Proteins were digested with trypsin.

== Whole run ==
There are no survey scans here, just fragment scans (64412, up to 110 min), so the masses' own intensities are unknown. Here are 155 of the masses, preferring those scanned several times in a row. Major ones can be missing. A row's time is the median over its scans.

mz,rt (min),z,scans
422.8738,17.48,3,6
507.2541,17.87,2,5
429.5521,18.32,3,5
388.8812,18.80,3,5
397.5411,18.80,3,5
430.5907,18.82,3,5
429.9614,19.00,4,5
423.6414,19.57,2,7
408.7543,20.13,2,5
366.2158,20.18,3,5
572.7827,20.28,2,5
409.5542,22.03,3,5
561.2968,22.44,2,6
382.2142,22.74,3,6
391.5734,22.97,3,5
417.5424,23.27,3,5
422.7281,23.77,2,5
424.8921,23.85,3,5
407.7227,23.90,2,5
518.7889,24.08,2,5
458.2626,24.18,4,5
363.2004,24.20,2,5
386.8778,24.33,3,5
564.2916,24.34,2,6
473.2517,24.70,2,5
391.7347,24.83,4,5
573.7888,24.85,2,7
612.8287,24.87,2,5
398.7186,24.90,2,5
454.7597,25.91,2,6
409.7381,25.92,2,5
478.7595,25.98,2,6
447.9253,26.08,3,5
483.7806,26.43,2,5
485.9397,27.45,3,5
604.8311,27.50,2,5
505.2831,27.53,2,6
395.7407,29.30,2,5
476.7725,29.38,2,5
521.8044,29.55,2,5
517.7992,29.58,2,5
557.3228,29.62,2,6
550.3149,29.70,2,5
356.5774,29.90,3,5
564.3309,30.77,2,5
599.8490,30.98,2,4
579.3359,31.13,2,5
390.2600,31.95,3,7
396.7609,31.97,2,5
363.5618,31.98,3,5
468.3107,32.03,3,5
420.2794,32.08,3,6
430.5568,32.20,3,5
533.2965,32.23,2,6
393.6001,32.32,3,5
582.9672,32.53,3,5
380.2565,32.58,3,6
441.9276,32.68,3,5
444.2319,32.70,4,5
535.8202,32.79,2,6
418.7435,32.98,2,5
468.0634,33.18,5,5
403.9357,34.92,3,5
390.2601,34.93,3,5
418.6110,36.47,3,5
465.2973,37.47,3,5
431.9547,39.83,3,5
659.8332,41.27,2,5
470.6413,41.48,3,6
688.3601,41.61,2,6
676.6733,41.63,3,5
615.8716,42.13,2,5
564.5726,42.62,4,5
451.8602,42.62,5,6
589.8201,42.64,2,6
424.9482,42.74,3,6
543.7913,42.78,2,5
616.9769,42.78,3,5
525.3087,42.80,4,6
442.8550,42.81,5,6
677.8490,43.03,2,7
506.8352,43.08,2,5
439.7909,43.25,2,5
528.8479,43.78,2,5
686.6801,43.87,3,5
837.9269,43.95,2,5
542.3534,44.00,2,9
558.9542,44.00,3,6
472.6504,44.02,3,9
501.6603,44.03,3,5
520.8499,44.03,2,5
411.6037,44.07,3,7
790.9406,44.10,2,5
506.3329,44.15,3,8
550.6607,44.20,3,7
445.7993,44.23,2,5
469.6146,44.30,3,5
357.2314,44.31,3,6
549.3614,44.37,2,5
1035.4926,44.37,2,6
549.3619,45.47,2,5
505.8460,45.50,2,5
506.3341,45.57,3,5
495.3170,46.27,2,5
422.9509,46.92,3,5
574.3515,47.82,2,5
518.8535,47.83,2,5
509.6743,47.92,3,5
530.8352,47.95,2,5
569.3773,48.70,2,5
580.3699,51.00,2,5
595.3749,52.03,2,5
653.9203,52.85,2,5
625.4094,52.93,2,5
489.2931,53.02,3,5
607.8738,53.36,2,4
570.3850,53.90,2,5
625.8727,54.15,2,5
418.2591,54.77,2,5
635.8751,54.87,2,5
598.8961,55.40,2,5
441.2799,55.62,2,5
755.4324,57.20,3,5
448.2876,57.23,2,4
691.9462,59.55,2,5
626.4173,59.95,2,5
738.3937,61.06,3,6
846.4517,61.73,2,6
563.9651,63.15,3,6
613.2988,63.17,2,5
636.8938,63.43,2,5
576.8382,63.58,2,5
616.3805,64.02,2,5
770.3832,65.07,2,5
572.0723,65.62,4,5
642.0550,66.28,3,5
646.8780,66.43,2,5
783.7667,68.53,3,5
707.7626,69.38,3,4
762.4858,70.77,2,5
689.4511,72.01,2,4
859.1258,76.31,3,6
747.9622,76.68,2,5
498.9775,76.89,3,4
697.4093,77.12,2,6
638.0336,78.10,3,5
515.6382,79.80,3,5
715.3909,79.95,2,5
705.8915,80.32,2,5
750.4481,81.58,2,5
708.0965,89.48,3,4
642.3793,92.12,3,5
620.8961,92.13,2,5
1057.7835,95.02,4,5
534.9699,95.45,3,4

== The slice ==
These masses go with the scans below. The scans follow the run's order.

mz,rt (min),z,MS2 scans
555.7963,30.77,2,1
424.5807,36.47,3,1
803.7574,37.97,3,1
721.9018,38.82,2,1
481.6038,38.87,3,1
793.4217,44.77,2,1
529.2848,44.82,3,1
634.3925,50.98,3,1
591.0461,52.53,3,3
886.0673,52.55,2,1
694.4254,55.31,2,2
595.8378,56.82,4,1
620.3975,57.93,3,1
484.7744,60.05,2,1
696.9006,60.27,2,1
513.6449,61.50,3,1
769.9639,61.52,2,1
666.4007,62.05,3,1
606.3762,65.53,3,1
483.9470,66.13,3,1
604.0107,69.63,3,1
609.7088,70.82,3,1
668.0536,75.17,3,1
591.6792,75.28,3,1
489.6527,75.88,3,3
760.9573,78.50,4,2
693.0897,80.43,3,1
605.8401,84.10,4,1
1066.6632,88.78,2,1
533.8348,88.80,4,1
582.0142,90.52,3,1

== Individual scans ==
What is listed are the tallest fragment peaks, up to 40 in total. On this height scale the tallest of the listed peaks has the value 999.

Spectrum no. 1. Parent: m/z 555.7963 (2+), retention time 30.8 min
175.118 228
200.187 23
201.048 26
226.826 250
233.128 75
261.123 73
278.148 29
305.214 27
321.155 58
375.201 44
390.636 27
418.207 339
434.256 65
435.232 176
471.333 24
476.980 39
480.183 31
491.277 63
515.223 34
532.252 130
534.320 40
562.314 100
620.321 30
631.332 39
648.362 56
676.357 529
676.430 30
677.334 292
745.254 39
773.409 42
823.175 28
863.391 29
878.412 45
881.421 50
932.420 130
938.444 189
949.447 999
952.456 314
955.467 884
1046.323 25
Fragment annotation: [(676.357, "b4"), (418.207, "y3-NH3"), (677.334, "y6"), (175.118, "y1"), (435.232, "y3"), (532.252, "y4-NH3"), (562.314, "b3"), (434.256, "b1"), (491.277, "b2"), (321.155, "y2-NH3"), (648.362, "a4"), (773.409, "b5"), (534.320, "a3"), (305.214, "cleaved tag")]
Proposed sequence: [TMTpro]-Q[Deamidated]GANPYR - 0.99

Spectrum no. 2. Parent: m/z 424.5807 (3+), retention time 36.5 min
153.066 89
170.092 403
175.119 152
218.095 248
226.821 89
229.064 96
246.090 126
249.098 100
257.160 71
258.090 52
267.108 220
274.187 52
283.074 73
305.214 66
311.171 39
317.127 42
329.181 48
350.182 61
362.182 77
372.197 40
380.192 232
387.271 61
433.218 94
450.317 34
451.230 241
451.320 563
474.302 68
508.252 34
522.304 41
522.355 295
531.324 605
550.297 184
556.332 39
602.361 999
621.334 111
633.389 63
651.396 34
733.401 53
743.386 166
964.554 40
Fragment annotation: [(451.320, "y1"), (522.355, "y2"), (451.230, "b4"), (380.192, "b3"), (267.108, "b2"), (550.297, "b5"), (621.334, "b6"), (249.098, "b2-H2O"), (433.218, "b4-H2O"), (362.182, "b3-H2O"), (305.214, "cleaved tag"), (633.389, "y3-H2O"), (522.304, "a5"), (311.171, "b6++"), (651.396, "y3")]
Proposed sequence: EHIAVAEAK[TMTpro] - 0.99

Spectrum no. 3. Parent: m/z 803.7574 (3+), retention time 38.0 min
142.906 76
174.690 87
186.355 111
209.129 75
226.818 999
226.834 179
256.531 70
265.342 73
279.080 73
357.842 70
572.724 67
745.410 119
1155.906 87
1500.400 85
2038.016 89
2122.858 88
Fragment annotation: -
Proposed sequence: no peptide assigned

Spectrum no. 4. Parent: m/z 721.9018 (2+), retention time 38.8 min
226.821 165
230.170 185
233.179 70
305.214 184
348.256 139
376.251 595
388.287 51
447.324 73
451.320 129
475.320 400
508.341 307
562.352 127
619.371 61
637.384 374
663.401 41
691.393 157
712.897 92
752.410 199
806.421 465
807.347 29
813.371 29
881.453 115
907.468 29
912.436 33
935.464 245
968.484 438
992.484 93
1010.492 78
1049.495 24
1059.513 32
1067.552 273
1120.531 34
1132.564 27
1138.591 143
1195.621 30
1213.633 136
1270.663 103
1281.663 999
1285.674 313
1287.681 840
Fragment annotation: [(376.251, "b1"), (806.421, "b5"), (968.484, "y6"), (475.320, "b2"), (637.384, "y3"), (508.341, "y2"), (1067.552, "y7"), (935.464, "b6"), (752.410, "y4"), (305.214, "cleaved tag"), (691.393, "b4"), (348.256, "a1"), (451.320, "y1"), (562.352, "b3"), (881.453, "y5"), (992.484, "b7"), (712.897, "prec-H2O++"), (447.324, "a2"), (619.371, "y3-H2O"), (663.401, "a4"), (907.468, "a6")]
Proposed sequence: [TMTpro]-AVSEDEGK[TMTpro] - 0.99

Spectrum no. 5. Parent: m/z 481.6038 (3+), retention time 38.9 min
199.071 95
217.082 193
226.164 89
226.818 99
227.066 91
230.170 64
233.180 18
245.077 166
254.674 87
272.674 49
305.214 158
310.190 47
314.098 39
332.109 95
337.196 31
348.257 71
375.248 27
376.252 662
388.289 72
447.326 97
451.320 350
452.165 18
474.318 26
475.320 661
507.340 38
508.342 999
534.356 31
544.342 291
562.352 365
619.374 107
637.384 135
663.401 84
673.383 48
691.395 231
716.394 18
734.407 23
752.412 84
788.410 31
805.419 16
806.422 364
Same neutral mass as scan 4, in a different charge state and at about the same time. Shared peaks include scan 4's b2, b3, b4, b5, y1, y2, y3 and y4.
Fragment annotation: [(508.342, "y2"), (376.252, "b1"), (475.320, "b2"), (562.352, "b3"), (806.422, "b5"), (451.320, "y1"), (544.342, "b3-H2O"), (691.395, "b4"), (217.082, "SE internal"), (245.077, "ED internal"), (305.214, "cleaved tag"), (637.384, "y3"), (619.374, "y3-H2O"), (447.326, "a2"), (199.071, "SE-H2O internal"), (332.109, "SED internal"), (227.066, "ED-H2O internal"), (226.164, "y1++"), (254.674, "y2++"), (663.401, "a4"), (752.412, "y4"), (348.257, "a1"), (673.383, "b4-H2O"), (310.190, "y3-H2O++"), (314.098, "SED-H2O internal"), (788.410, "b5-H2O"), (534.356, "a3"), (734.407, "y4-H2O")]
Proposed sequence: [TMTpro]-AVSEDEGK[TMTpro] - 0.99

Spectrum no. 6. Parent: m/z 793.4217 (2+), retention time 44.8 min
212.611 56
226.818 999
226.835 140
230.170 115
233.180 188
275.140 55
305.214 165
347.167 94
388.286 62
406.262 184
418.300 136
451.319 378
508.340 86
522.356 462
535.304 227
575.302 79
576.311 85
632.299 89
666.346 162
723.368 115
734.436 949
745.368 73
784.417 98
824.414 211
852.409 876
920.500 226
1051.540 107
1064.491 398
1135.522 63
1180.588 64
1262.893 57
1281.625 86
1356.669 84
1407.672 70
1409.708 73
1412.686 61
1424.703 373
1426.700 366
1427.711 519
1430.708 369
Fragment annotation: [(734.436, "y4"), (852.409, "b5"), (522.356, "y2"), (1064.491, "b7"), (451.319, "y1"), (535.304, "b2"), (920.500, "y6"), (824.414, "a5"), (406.262, "b1"), (305.214, "cleaved tag"), (666.346, "b3"), (723.368, "b4"), (1051.540, "y7"), (784.417, "prec-H2O++"), (1180.588, "y8"), (1135.522, "b8")]
Proposed sequence: [TMTpro]-TEMGEPDAK[TMTpro] - 0.99

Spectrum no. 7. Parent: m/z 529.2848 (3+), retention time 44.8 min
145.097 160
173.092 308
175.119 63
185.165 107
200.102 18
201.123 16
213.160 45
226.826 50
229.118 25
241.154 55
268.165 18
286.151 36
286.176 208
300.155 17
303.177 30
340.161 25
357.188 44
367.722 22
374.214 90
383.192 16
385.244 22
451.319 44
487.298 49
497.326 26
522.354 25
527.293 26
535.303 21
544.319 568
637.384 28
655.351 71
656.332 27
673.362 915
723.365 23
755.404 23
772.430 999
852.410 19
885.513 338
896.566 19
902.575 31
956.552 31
Same neutral mass as scan 6, in a different charge state and at about the same time. Recurring here: scan 6's b2, b4, b5, y1 and y2.
Fragment annotation: [(451.319, "y1"), (637.384, "y3"), (522.354, "y2"), (723.365, "b4"), (367.722, "y4++"), (535.303, "b2"), (852.410, "b5")]
Proposed sequence: [TMTpro]-TEMGEPDAK[TMTpro] - 0.90

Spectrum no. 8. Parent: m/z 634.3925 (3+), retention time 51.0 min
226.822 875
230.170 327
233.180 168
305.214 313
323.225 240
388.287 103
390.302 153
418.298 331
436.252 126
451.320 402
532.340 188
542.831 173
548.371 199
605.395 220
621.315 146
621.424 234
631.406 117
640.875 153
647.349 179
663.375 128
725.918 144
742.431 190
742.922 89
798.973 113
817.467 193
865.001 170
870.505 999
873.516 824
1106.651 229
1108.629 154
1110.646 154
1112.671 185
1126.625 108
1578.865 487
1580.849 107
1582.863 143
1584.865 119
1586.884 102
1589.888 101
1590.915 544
Fragment annotation: [(451.320, "y1"), (418.298, "b1"), (305.214, "cleaved tag"), (621.424, "y3"), (742.431, "y8++"), (532.340, "b2"), (640.875, "b6++"), (390.302, "a1"), (725.918, "b8++")]
Proposed sequence: [TMTpro]-LNSK[TMTpro]NDGLK[TMTpro] - 0.50

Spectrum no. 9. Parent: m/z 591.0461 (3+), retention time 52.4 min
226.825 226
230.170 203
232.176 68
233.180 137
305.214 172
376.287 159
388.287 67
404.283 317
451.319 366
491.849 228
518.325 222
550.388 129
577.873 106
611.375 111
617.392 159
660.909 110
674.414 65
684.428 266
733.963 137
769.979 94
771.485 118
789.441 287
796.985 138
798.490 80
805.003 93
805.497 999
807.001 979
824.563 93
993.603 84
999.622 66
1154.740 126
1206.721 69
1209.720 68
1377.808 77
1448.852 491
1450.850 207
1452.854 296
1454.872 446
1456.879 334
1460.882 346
Fragment annotation: [(451.319, "y1"), (404.283, "b1"), (789.441, "b5"), (684.428, "y7++"), (491.849, "y3++"), (518.325, "b2"), (305.214, "cleaved tag"), (376.287, "a1"), (617.392, "b3"), (550.388, "y2"), (1154.740, "y5"), (611.375, "b6++"), (660.909, "b7++"), (577.873, "y5++"), (674.414, "b4")]
Proposed sequence: [TMTpro]-VNVGDK[TMTpro]VK[TMTpro] - 0.99

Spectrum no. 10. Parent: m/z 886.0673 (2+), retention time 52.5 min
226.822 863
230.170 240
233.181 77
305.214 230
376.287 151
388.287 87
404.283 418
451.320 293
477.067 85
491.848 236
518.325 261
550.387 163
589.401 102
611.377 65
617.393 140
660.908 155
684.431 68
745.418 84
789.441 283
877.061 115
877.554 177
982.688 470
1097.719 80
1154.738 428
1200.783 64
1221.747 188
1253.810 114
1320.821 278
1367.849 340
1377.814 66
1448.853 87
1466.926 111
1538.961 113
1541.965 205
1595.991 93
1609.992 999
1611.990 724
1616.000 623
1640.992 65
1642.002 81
Same neutral mass as scan 9, in a different charge state and at about the same time. Recurring here: that scan's b3, b5, b6++, b7++, y1, y2, y5 and y7++.
Fragment annotation: [(982.688, "y3"), (1154.738, "y5"), (404.283, "b1"), (1367.849, "y7"), (451.320, "y1"), (789.441, "b5"), (1320.821, "b7"), (518.325, "b2"), (305.214, "cleaved tag"), (1221.747, "b6"), (877.554, "prec-NH3++"), (550.387, "y2"), (660.908, "b7++"), (376.287, "a1"), (617.393, "b3"), (877.061, "prec-H2O++"), (1253.810, "y6"), (589.401, "a3"), (1097.719, "y4"), (684.431, "y7++"), (611.377, "b6++")]
Proposed sequence: [TMTpro]-VNVGDK[TMTpro]VK[TMTpro] - 0.99

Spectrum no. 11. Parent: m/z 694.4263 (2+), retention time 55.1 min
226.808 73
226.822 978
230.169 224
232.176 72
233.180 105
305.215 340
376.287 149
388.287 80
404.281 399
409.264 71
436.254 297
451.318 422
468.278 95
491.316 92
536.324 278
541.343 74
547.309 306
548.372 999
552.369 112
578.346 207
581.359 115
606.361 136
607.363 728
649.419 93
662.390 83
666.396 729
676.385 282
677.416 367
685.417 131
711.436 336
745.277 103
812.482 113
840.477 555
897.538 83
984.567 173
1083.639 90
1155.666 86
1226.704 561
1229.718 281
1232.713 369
Fragment annotation: [(548.372, "y2"), (840.477, "b5"), (451.318, "y1"), (404.281, "b1"), (677.416, "b4"), (305.215, "cleaved tag"), (711.436, "y3"), (578.346, "b3"), (984.567, "y6"), (376.287, "a1"), (685.417, "prec-H2O++"), (812.482, "a5"), (649.419, "a4"), (491.316, "b2"), (897.538, "y5")]
Proposed sequence: [TMTpro]-VSSVYPK[TMTpro] - 0.99

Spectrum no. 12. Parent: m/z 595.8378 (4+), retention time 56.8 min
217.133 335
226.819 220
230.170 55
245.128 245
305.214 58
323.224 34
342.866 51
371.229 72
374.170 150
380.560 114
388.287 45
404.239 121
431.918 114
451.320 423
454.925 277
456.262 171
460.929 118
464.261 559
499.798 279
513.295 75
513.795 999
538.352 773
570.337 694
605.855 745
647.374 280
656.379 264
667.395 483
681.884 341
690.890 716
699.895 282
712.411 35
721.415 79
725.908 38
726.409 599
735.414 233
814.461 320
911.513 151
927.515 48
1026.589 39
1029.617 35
Fragment annotation: [(513.795, "b6++"), (538.352, "y2"), (605.855, "b8++"), (690.890, "b10-H2O++"), (570.337, "b7++"), (726.409, "b11-H2O++"), (464.261, "b5++"), (667.395, "y3"), (451.320, "y1"), (217.133, "PF-CO internal"), (814.461, "y4"), (699.895, "b10++"), (647.374, "b9-H2O++"), (656.379, "b9++"), (245.128, "PF internal"), (735.414, "b11++"), (456.262, "y5++"), (911.513, "y5"), (374.170, "PFE internal"), (404.239, "b8+++"), (380.560, "b7+++"), (305.214, "cleaved tag"), (342.866, "b6+++"), (927.515, "b5"), (1026.589, "b6")]
Proposed sequence: [TMTpro]-RPMTHVIATSAPFESK[TMTpro] - 0.99

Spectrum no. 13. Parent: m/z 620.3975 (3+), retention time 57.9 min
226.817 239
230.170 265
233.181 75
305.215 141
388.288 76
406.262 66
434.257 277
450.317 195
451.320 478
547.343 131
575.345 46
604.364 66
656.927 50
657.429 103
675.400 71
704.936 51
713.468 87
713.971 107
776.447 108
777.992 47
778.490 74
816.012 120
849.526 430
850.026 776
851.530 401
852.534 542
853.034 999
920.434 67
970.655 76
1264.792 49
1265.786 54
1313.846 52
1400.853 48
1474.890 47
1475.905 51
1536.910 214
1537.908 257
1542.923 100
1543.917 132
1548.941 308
Fragment annotation: [(451.320, "y1"), (434.257, "b1"), (305.215, "cleaved tag"), (547.343, "b2"), (776.447, "b5"), (713.971, "y8++ M+1"), (713.468, "y8++"), (970.655, "y3"), (675.400, "b4"), (406.262, "a1"), (604.364, "b3"), (704.936, "b8++"), (656.927, "y7++")]
Proposed sequence: [TMTpro]-ELGATLSK[TMTpro]K[TMTpro] - 0.50 / [TMTpro]-EIGATLSK[TMTpro]K[TMTpro] - 0.50
The I/L forms fit the peaks equally well.

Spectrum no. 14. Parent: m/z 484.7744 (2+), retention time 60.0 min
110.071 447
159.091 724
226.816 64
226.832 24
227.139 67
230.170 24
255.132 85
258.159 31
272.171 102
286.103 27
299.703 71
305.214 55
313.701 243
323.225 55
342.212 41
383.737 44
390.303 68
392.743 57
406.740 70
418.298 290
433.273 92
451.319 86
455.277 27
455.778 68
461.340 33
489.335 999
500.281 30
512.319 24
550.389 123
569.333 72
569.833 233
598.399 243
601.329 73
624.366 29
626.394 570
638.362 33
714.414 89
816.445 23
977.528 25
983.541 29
Fragment annotation: -
Proposed sequence: unassigned

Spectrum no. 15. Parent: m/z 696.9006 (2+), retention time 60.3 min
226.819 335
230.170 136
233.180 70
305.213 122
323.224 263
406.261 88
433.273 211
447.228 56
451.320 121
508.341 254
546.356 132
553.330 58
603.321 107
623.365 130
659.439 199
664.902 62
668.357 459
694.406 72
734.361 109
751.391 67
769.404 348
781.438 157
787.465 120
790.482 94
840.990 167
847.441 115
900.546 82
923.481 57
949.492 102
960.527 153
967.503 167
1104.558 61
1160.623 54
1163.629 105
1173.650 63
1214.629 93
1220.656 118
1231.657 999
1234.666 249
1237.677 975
Fragment annotation: [(433.273, "b1"), (659.439, "b3"), (960.527, "y9"), (546.356, "b2"), (305.213, "cleaved tag"), (847.441, "y8"), (734.361, "y7"), (603.321, "y6"), (790.482, "b4"), (447.228, "y4")]
Proposed sequence: [TMTpro]-QILMGVGSQR - 0.99

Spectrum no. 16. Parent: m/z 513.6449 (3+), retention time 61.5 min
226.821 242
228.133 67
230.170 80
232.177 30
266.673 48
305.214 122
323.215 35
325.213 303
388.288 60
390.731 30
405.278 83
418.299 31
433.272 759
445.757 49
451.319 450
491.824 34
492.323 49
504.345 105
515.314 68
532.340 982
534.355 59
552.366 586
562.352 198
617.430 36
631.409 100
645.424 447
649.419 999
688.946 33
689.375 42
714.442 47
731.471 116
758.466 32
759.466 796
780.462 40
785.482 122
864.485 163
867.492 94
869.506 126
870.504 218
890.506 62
Fragment annotation: [(649.419, "y3"), (532.340, "b2"), (759.466, "b4"), (433.272, "b1"), (552.366, "y2"), (451.319, "y1"), (645.424, "b3"), (325.213, "y3++"), (305.214, "cleaved tag"), (731.471, "a4"), (504.345, "a2"), (631.409, "y3-H2O"), (405.278, "a1"), (515.314, "b2-NH3"), (228.133, "LN internal"), (890.506, "b5"), (534.355, "y2-H2O"), (780.462, "y4"), (617.430, "a3"), (390.731, "y4++")]
Proposed sequence: [TMTpro]-QVLNMPTK[TMTpro] - 0.99

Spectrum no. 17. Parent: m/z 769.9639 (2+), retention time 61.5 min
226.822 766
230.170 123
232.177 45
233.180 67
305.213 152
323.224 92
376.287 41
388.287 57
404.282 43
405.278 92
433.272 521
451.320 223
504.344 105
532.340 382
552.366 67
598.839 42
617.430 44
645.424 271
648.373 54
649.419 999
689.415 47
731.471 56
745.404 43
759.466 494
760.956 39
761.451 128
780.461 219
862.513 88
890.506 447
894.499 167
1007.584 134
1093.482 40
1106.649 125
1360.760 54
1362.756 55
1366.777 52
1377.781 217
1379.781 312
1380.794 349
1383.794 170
Same neutral mass as scan 16, at another charge and at about the same time. Shared peaks include that scan's b2, b3, b4, b5, y1, y2, y3 and y4.
Fragment annotation: [(649.419, "y3"), (433.272, "b1"), (759.466, "b4"), (890.506, "b5"), (532.340, "b2"), (645.424, "b3"), (451.320, "y1"), (780.461, "y4"), (894.499, "y5"), (305.213, "cleaved tag"), (1007.584, "y6"), (761.451, "prec-NH3++"), (1106.649, "y7"), (504.344, "a2"), (405.278, "a1"), (862.513, "a5"), (552.366, "y2"), (731.471, "a4"), (617.430, "a3"), (760.956, "prec-H2O++")]
Proposed sequence: [TMTpro]-QVLNMPTK[TMTpro] - 0.99

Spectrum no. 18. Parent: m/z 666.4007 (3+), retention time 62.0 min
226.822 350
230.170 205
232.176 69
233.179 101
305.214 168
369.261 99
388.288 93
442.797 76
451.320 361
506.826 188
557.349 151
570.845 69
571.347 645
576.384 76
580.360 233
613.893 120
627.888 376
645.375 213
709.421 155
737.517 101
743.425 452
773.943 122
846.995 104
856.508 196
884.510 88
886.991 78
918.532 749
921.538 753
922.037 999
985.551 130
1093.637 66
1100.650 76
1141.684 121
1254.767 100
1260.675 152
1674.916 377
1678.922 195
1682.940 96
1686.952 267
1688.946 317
Fragment annotation: [(571.347, "b4++"), (743.425, "y3"), (627.888, "b5++"), (451.320, "y1"), (580.360, "y2"), (856.508, "y4"), (506.826, "b3++"), (305.214, "cleaved tag"), (709.421, "b6++"), (1260.675, "y7"), (985.551, "y5"), (773.943, "b7++"), (1141.684, "b4"), (737.517, "b1"), (1254.767, "b5"), (369.261, "b1++"), (442.797, "b2++")]
Proposed sequence: [TMTpro]-K[TMTpro]FQEIYEK[TMTpro] - 0.99

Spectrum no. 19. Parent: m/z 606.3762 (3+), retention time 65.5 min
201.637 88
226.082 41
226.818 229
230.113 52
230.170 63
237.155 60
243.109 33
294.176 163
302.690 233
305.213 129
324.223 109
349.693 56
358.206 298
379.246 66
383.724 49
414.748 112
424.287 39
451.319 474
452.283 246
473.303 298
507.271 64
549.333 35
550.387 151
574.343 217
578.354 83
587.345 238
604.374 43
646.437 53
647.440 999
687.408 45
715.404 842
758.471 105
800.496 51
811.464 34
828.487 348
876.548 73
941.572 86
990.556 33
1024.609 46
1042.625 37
Fragment annotation: [(647.440, "y3"), (715.404, "b4"), (451.319, "y1"), (828.487, "b5"), (473.303, "b2"), (587.345, "b3"), (550.387, "y2"), (305.213, "cleaved tag"), (324.223, "y3++"), (758.471, "y4-NH3"), (941.572, "b6"), (876.548, "y5"), (230.113, "TQ internal"), (800.496, "a5"), (1024.609, "b7-H2O"), (687.408, "a4"), (1042.625, "b7"), (811.464, "b5-NH3"), (243.109, "NQ internal")]
Proposed sequence: [TMTpro]-PANQLLTQPVK[TMTpro] - 0.99

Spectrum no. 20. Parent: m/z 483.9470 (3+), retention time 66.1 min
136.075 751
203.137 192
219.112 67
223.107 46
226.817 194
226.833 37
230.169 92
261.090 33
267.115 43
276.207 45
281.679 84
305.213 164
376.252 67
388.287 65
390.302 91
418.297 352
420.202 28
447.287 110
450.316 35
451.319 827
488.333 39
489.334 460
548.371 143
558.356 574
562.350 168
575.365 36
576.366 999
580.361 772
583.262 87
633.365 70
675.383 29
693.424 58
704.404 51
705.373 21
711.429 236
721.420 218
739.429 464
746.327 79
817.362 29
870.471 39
Fragment annotation: [(576.366, "b3"), (451.319, "y1"), (580.361, "y2"), (136.075, "immonium Y"), (558.356, "b3-H2O"), (739.429, "b4"), (489.334, "b2"), (418.297, "b1"), (721.420, "b4-H2O"), (562.350, "y2-H2O"), (305.213, "cleaved tag"), (548.371, "a3"), (390.302, "a1"), (281.679, "y2-H2O++"), (870.471, "b5"), (261.090, "ME internal")]
Proposed sequence: [TMTpro]-LASYMEK[TMTpro] - 0.98

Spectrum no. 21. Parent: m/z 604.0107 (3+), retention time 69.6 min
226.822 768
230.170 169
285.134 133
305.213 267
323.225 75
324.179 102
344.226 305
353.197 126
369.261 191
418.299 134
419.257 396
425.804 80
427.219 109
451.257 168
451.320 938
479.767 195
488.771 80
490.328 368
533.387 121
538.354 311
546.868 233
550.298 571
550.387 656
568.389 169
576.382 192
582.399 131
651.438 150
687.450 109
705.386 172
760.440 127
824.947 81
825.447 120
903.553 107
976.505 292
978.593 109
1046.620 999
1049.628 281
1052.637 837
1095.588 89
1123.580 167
Fragment annotation: [(451.320, "y1"), (550.387, "y2"), (550.298, "b2"), (419.257, "b1"), (344.226, "y3++"), (976.505, "b6"), (305.213, "cleaved tag"), (1123.580, "b7"), (760.440, "b4"), (427.219, "PLTD internal"), (687.450, "y3"), (1095.588, "a7")]
Proposed sequence: [TMTpro]-NMPLTDFHVK[TMTpro] - 0.99

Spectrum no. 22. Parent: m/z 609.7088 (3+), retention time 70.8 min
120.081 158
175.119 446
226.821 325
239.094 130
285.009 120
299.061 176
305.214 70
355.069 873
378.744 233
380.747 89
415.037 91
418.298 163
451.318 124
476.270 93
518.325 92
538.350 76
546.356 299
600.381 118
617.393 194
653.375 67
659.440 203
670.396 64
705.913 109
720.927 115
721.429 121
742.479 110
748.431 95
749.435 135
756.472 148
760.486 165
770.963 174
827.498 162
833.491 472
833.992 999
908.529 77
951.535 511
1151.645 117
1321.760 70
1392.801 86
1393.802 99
Fragment annotation: [(951.535, "y8-NH3"), (175.119, "y1"), (546.356, "b3"), (378.744, "y6++"), (659.440, "b4"), (760.486, "b5"), (418.298, "b1"), (721.429, "b11++ M+1"), (600.381, "y5"), (1151.645, "y10-NH3"), (720.927, "b11++"), (742.479, "b5-H2O"), (1393.802, "y13-NH3 M+1"), (476.270, "y8-NH3++"), (1392.801, "y13-NH3"), (305.214, "cleaved tag"), (1321.760, "y12-NH3")]
Proposed sequence: [TMTpro]-LAGITVPDRVNVIR - 0.99
Apparently also in the isolation window: [TMTpro]-VGGVMFYNDSK[TMTpro] (3+, m/z 609.00): y1 451.318, b3 518.325, y2 538.350, b4 617.393, y3 653.375, b5 748.431

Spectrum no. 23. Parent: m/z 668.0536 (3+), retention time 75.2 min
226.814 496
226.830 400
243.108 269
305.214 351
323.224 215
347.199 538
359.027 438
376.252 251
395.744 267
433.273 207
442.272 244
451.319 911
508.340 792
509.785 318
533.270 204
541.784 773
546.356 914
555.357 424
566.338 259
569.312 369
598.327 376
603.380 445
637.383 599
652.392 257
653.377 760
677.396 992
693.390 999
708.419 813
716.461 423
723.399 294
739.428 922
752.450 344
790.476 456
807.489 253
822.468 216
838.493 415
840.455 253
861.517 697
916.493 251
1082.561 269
Fragment annotation: [(693.390, "b4"), (546.356, "b3"), (451.319, "y1"), (708.419, "y4"), (508.340, "y2"), (637.383, "y3"), (305.214, "cleaved tag"), (1082.561, "b7"), (807.489, "y5"), (840.455, "b5"), (376.252, "b1"), (433.273, "b2")]
Proposed sequence: [TMTpro]-AGLM[Oxidation]FNQLVAEGK[TMTpro] - 0.90

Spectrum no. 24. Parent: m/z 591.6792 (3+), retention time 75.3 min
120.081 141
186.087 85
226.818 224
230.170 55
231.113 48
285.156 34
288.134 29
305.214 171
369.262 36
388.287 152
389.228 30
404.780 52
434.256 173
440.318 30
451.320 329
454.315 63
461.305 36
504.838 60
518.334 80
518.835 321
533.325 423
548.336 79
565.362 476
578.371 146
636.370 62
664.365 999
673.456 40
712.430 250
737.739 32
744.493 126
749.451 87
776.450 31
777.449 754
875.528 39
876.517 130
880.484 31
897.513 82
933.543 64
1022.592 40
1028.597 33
Fragment annotation: [(664.365, "b3"), (777.449, "b4"), (565.362, "y2"), (533.325, "b2"), (451.320, "y1"), (712.430, "y3"), (434.256, "b1"), (305.214, "cleaved tag"), (120.081, "immonium F"), (876.517, "b5"), (749.451, "a4"), (186.087, "GQ internal"), (897.513, "y5"), (548.336, "y2-NH3"), (933.543, "b6"), (636.370, "a3"), (285.156, "VGQ internal"), (880.484, "y5-NH3")]
Proposed sequence: [TMTpro]-EVMLVGQFNK[TMTpro] - 0.99

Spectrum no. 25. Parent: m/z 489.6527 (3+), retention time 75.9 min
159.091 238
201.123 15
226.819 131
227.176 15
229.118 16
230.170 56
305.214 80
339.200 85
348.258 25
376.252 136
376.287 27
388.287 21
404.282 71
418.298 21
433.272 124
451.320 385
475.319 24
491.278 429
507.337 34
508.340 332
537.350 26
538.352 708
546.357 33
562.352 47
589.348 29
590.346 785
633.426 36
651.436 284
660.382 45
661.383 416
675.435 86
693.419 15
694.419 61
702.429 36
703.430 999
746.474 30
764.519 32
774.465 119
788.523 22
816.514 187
Fragment annotation: [(703.430, "b4"), (590.346, "b3"), (538.352, "y2"), (491.278, "b2"), (451.320, "y1"), (651.436, "y3"), (816.514, "b5"), (376.252, "b1"), (675.435, "a4"), (305.214, "cleaved tag"), (562.352, "a3"), (633.426, "y3-H2O"), (546.357, "y7++"), (764.519, "y4"), (537.350, "y7-H2O++"), (348.258, "a1"), (788.523, "a5"), (227.176, "LI internal"), (201.123, "LS internal")]
Proposed sequence: [TMTpro]-ADVLILSK[TMTpro] - 0.99

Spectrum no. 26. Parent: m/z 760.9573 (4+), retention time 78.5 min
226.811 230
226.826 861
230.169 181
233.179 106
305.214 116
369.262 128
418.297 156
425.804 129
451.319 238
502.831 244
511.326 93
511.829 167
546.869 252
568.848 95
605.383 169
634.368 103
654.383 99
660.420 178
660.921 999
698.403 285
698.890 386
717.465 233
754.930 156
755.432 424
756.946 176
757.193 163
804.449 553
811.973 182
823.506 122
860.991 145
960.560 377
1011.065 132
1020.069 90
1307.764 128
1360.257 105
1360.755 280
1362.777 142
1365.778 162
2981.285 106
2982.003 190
Fragment annotation: [(660.921, "b6++"), (804.449, "y8++"), (698.403, "y6++"), (546.869, "b4++"), (451.319, "y1"), (717.465, "b7++"), (605.383, "y4++"), (860.991, "y9++"), (425.804, "b2++"), (369.262, "b1++"), (823.506, "b9++"), (305.214, "cleaved tag")]
Proposed sequence: [TMTpro]-K[TMTpro]ILELDIPDGEYYK[TMTpro]K[TMTpro] - 0.99

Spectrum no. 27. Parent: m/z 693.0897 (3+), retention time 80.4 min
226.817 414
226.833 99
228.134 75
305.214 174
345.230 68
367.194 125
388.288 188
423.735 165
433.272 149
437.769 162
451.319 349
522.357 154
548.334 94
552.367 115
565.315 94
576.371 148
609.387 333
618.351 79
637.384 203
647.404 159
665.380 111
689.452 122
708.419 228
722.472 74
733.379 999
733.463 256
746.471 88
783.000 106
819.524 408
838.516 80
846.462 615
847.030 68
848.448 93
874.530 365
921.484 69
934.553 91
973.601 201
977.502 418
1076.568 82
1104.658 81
Fragment annotation: [(874.530, "b6"), (451.319, "y1"), (708.419, "y4"), (637.384, "y3"), (973.601, "b7"), (305.214, "cleaved tag"), (522.357, "y2"), (576.371, "b3"), (689.452, "b4"), (1104.658, "y8")]
Proposed sequence: [TMTpro]-TLGIQGVPSLVAN[Deamidated]AK[TMTpro] - 0.98

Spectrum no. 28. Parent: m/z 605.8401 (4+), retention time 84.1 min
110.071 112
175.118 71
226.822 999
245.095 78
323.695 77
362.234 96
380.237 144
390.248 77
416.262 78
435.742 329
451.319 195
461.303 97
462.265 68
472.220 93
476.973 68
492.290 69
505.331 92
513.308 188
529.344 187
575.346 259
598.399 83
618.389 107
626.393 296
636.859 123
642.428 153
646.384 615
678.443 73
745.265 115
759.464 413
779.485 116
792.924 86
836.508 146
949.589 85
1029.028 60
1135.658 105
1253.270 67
Fragment annotation: [(646.384, "b4"), (759.464, "b5"), (575.346, "b3"), (529.344, "y4"), (642.428, "y5"), (836.508, "y7"), (636.859, "y11++"), (779.485, "y6"), (110.071, "immonium H"), (618.389, "a4"), (1135.658, "y10"), (461.303, "b2"), (362.234, "b1"), (792.924, "b12++"), (949.589, "y8"), (416.262, "y3"), (390.248, "y6++"), (175.118, "y1"), (492.290, "HILQ internal")]
Proposed sequence: [TMTpro]-GVNAIELM[Oxidation]HDAIGHILQLR - 0.99

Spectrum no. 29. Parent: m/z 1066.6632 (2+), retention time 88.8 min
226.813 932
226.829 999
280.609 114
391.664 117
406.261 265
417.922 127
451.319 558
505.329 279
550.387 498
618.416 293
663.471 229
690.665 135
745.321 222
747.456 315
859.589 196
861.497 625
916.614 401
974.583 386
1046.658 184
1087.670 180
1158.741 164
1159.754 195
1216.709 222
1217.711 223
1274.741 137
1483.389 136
Fragment annotation: [(861.497, "b5"), (451.319, "y1"), (550.387, "y2"), (916.614, "y6"), (974.583, "b6"), (747.456, "b4"), (618.416, "b3"), (505.329, "b2"), (406.261, "b1"), (663.471, "y3"), (1217.711, "b8 M+1"), (1216.709, "b8"), (859.589, "y5"), (1159.754, "y8 M+1"), (1087.670, "b7"), (1158.741, "y8")]
Proposed sequence: [TMTpro]-TVLENIIEGPVIVK[TMTpro] - 0.99

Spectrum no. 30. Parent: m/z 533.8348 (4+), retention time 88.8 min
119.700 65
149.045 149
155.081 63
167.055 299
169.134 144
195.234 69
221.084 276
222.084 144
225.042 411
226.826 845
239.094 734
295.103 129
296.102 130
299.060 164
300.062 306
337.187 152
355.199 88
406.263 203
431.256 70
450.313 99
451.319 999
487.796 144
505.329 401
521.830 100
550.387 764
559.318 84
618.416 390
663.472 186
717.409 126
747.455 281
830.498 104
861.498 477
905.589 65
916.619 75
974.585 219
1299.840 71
The same neutral mass as scan 29, in a different charge state and at about the same time. Shared peaks include scan 29's b3, b4, b5, b6, y1, y2, y3 and y6.
Fragment annotation: [(451.319, "y1"), (550.387, "y2"), (861.498, "b5"), (505.329, "b2"), (618.416, "b3"), (747.455, "b4"), (974.585, "b6"), (406.263, "b1"), (663.472, "y3"), (916.619, "y6"), (155.081, "GP internal")]
Proposed sequence: [TMTpro]-TVLENIIEGPVIVK[TMTpro] - 0.99

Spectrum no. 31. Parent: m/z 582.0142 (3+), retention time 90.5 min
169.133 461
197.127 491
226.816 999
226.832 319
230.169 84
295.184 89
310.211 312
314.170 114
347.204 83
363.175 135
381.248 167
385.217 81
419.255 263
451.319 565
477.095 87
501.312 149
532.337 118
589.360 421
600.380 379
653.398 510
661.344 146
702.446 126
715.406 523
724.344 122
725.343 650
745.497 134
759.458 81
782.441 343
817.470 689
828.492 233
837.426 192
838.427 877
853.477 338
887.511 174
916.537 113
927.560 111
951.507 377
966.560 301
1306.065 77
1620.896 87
Fragment annotation: [(817.470, "b5"), (715.406, "y6"), (589.360, "b3"), (600.380, "y5"), (419.255, "b1"), (828.492, "y7"), (501.312, "y4"), (702.446, "b4"), (532.337, "b2"), (314.170, "DVV internal"), (916.537, "b6"), (927.560, "y8"), (385.217, "y3-NH3")]
Proposed sequence: [TMTpro]-NLGLDVLDVVNLR - 0.99

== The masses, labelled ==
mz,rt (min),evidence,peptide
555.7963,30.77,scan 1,[TMTpro]-Q[Deamidated]GANPYR
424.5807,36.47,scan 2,EHIAVAEAK[TMTpro]
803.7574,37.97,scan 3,unknown
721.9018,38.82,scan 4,[TMTpro]-AVSEDEGK[TMTpro]
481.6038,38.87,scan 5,[TMTpro]-AVSEDEGK[TMTpro]
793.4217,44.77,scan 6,[TMTpro]-TEMGEPDAK[TMTpro]
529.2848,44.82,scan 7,[TMTpro]-TEMGEPDAK[TMTpro]
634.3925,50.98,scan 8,[TMTpro]-LNSK[TMTpro]NDGLK[TMTpro] (only a guess)
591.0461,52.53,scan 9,[TMTpro]-VNVGDK[TMTpro]VK[TMTpro]
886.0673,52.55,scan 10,[TMTpro]-VNVGDK[TMTpro]VK[TMTpro]
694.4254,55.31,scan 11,[TMTpro]-VSSVYPK[TMTpro]
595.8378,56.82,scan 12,[TMTpro]-RPMTHVIATSAPFESK[TMTpro]
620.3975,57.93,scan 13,[TMTpro]-ELGATLSK[TMTpro]K[TMTpro] (I or L uncertain)
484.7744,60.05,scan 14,unknown
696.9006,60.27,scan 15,[TMTpro]-QILMGVGSQR
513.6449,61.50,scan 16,[TMTpro]-QVLNMPTK[TMTpro]
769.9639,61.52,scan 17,[TMTpro]-QVLNMPTK[TMTpro]
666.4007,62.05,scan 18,[TMTpro]-K[TMTpro]FQEIYEK[TMTpro]
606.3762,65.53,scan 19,[TMTpro]-PANQLLTQPVK[TMTpro]
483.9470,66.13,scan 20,[TMTpro]-LASYMEK[TMTpro]
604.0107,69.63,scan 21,[TMTpro]-NMPLTDFHVK[TMTpro]
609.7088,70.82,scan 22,[TMTpro]-LAGITVPDRVNVIR
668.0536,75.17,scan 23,[TMTpro]-AGLM[Oxidation]FNQLVAEGK[TMTpro]
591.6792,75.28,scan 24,[TMTpro]-EVMLVGQFNK[TMTpro]
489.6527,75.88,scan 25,[TMTpro]-ADVLILSK[TMTpro]
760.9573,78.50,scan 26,[TMTpro]-K[TMTpro]ILELDIPDGEYYK[TMTpro]K[TMTpro]
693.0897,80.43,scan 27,[TMTpro]-TLGIQGVPSLVAN[Deamidated]AK[TMTpro]
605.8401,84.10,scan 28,[TMTpro]-GVNAIELM[Oxidation]HDAIGHILQLR
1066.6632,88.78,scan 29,[TMTpro]-TVLENIIEGPVIVK[TMTpro]
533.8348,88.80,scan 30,[TMTpro]-TVLENIIEGPVIVK[TMTpro]
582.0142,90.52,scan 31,[TMTpro]-NLGLDVLDVVNLR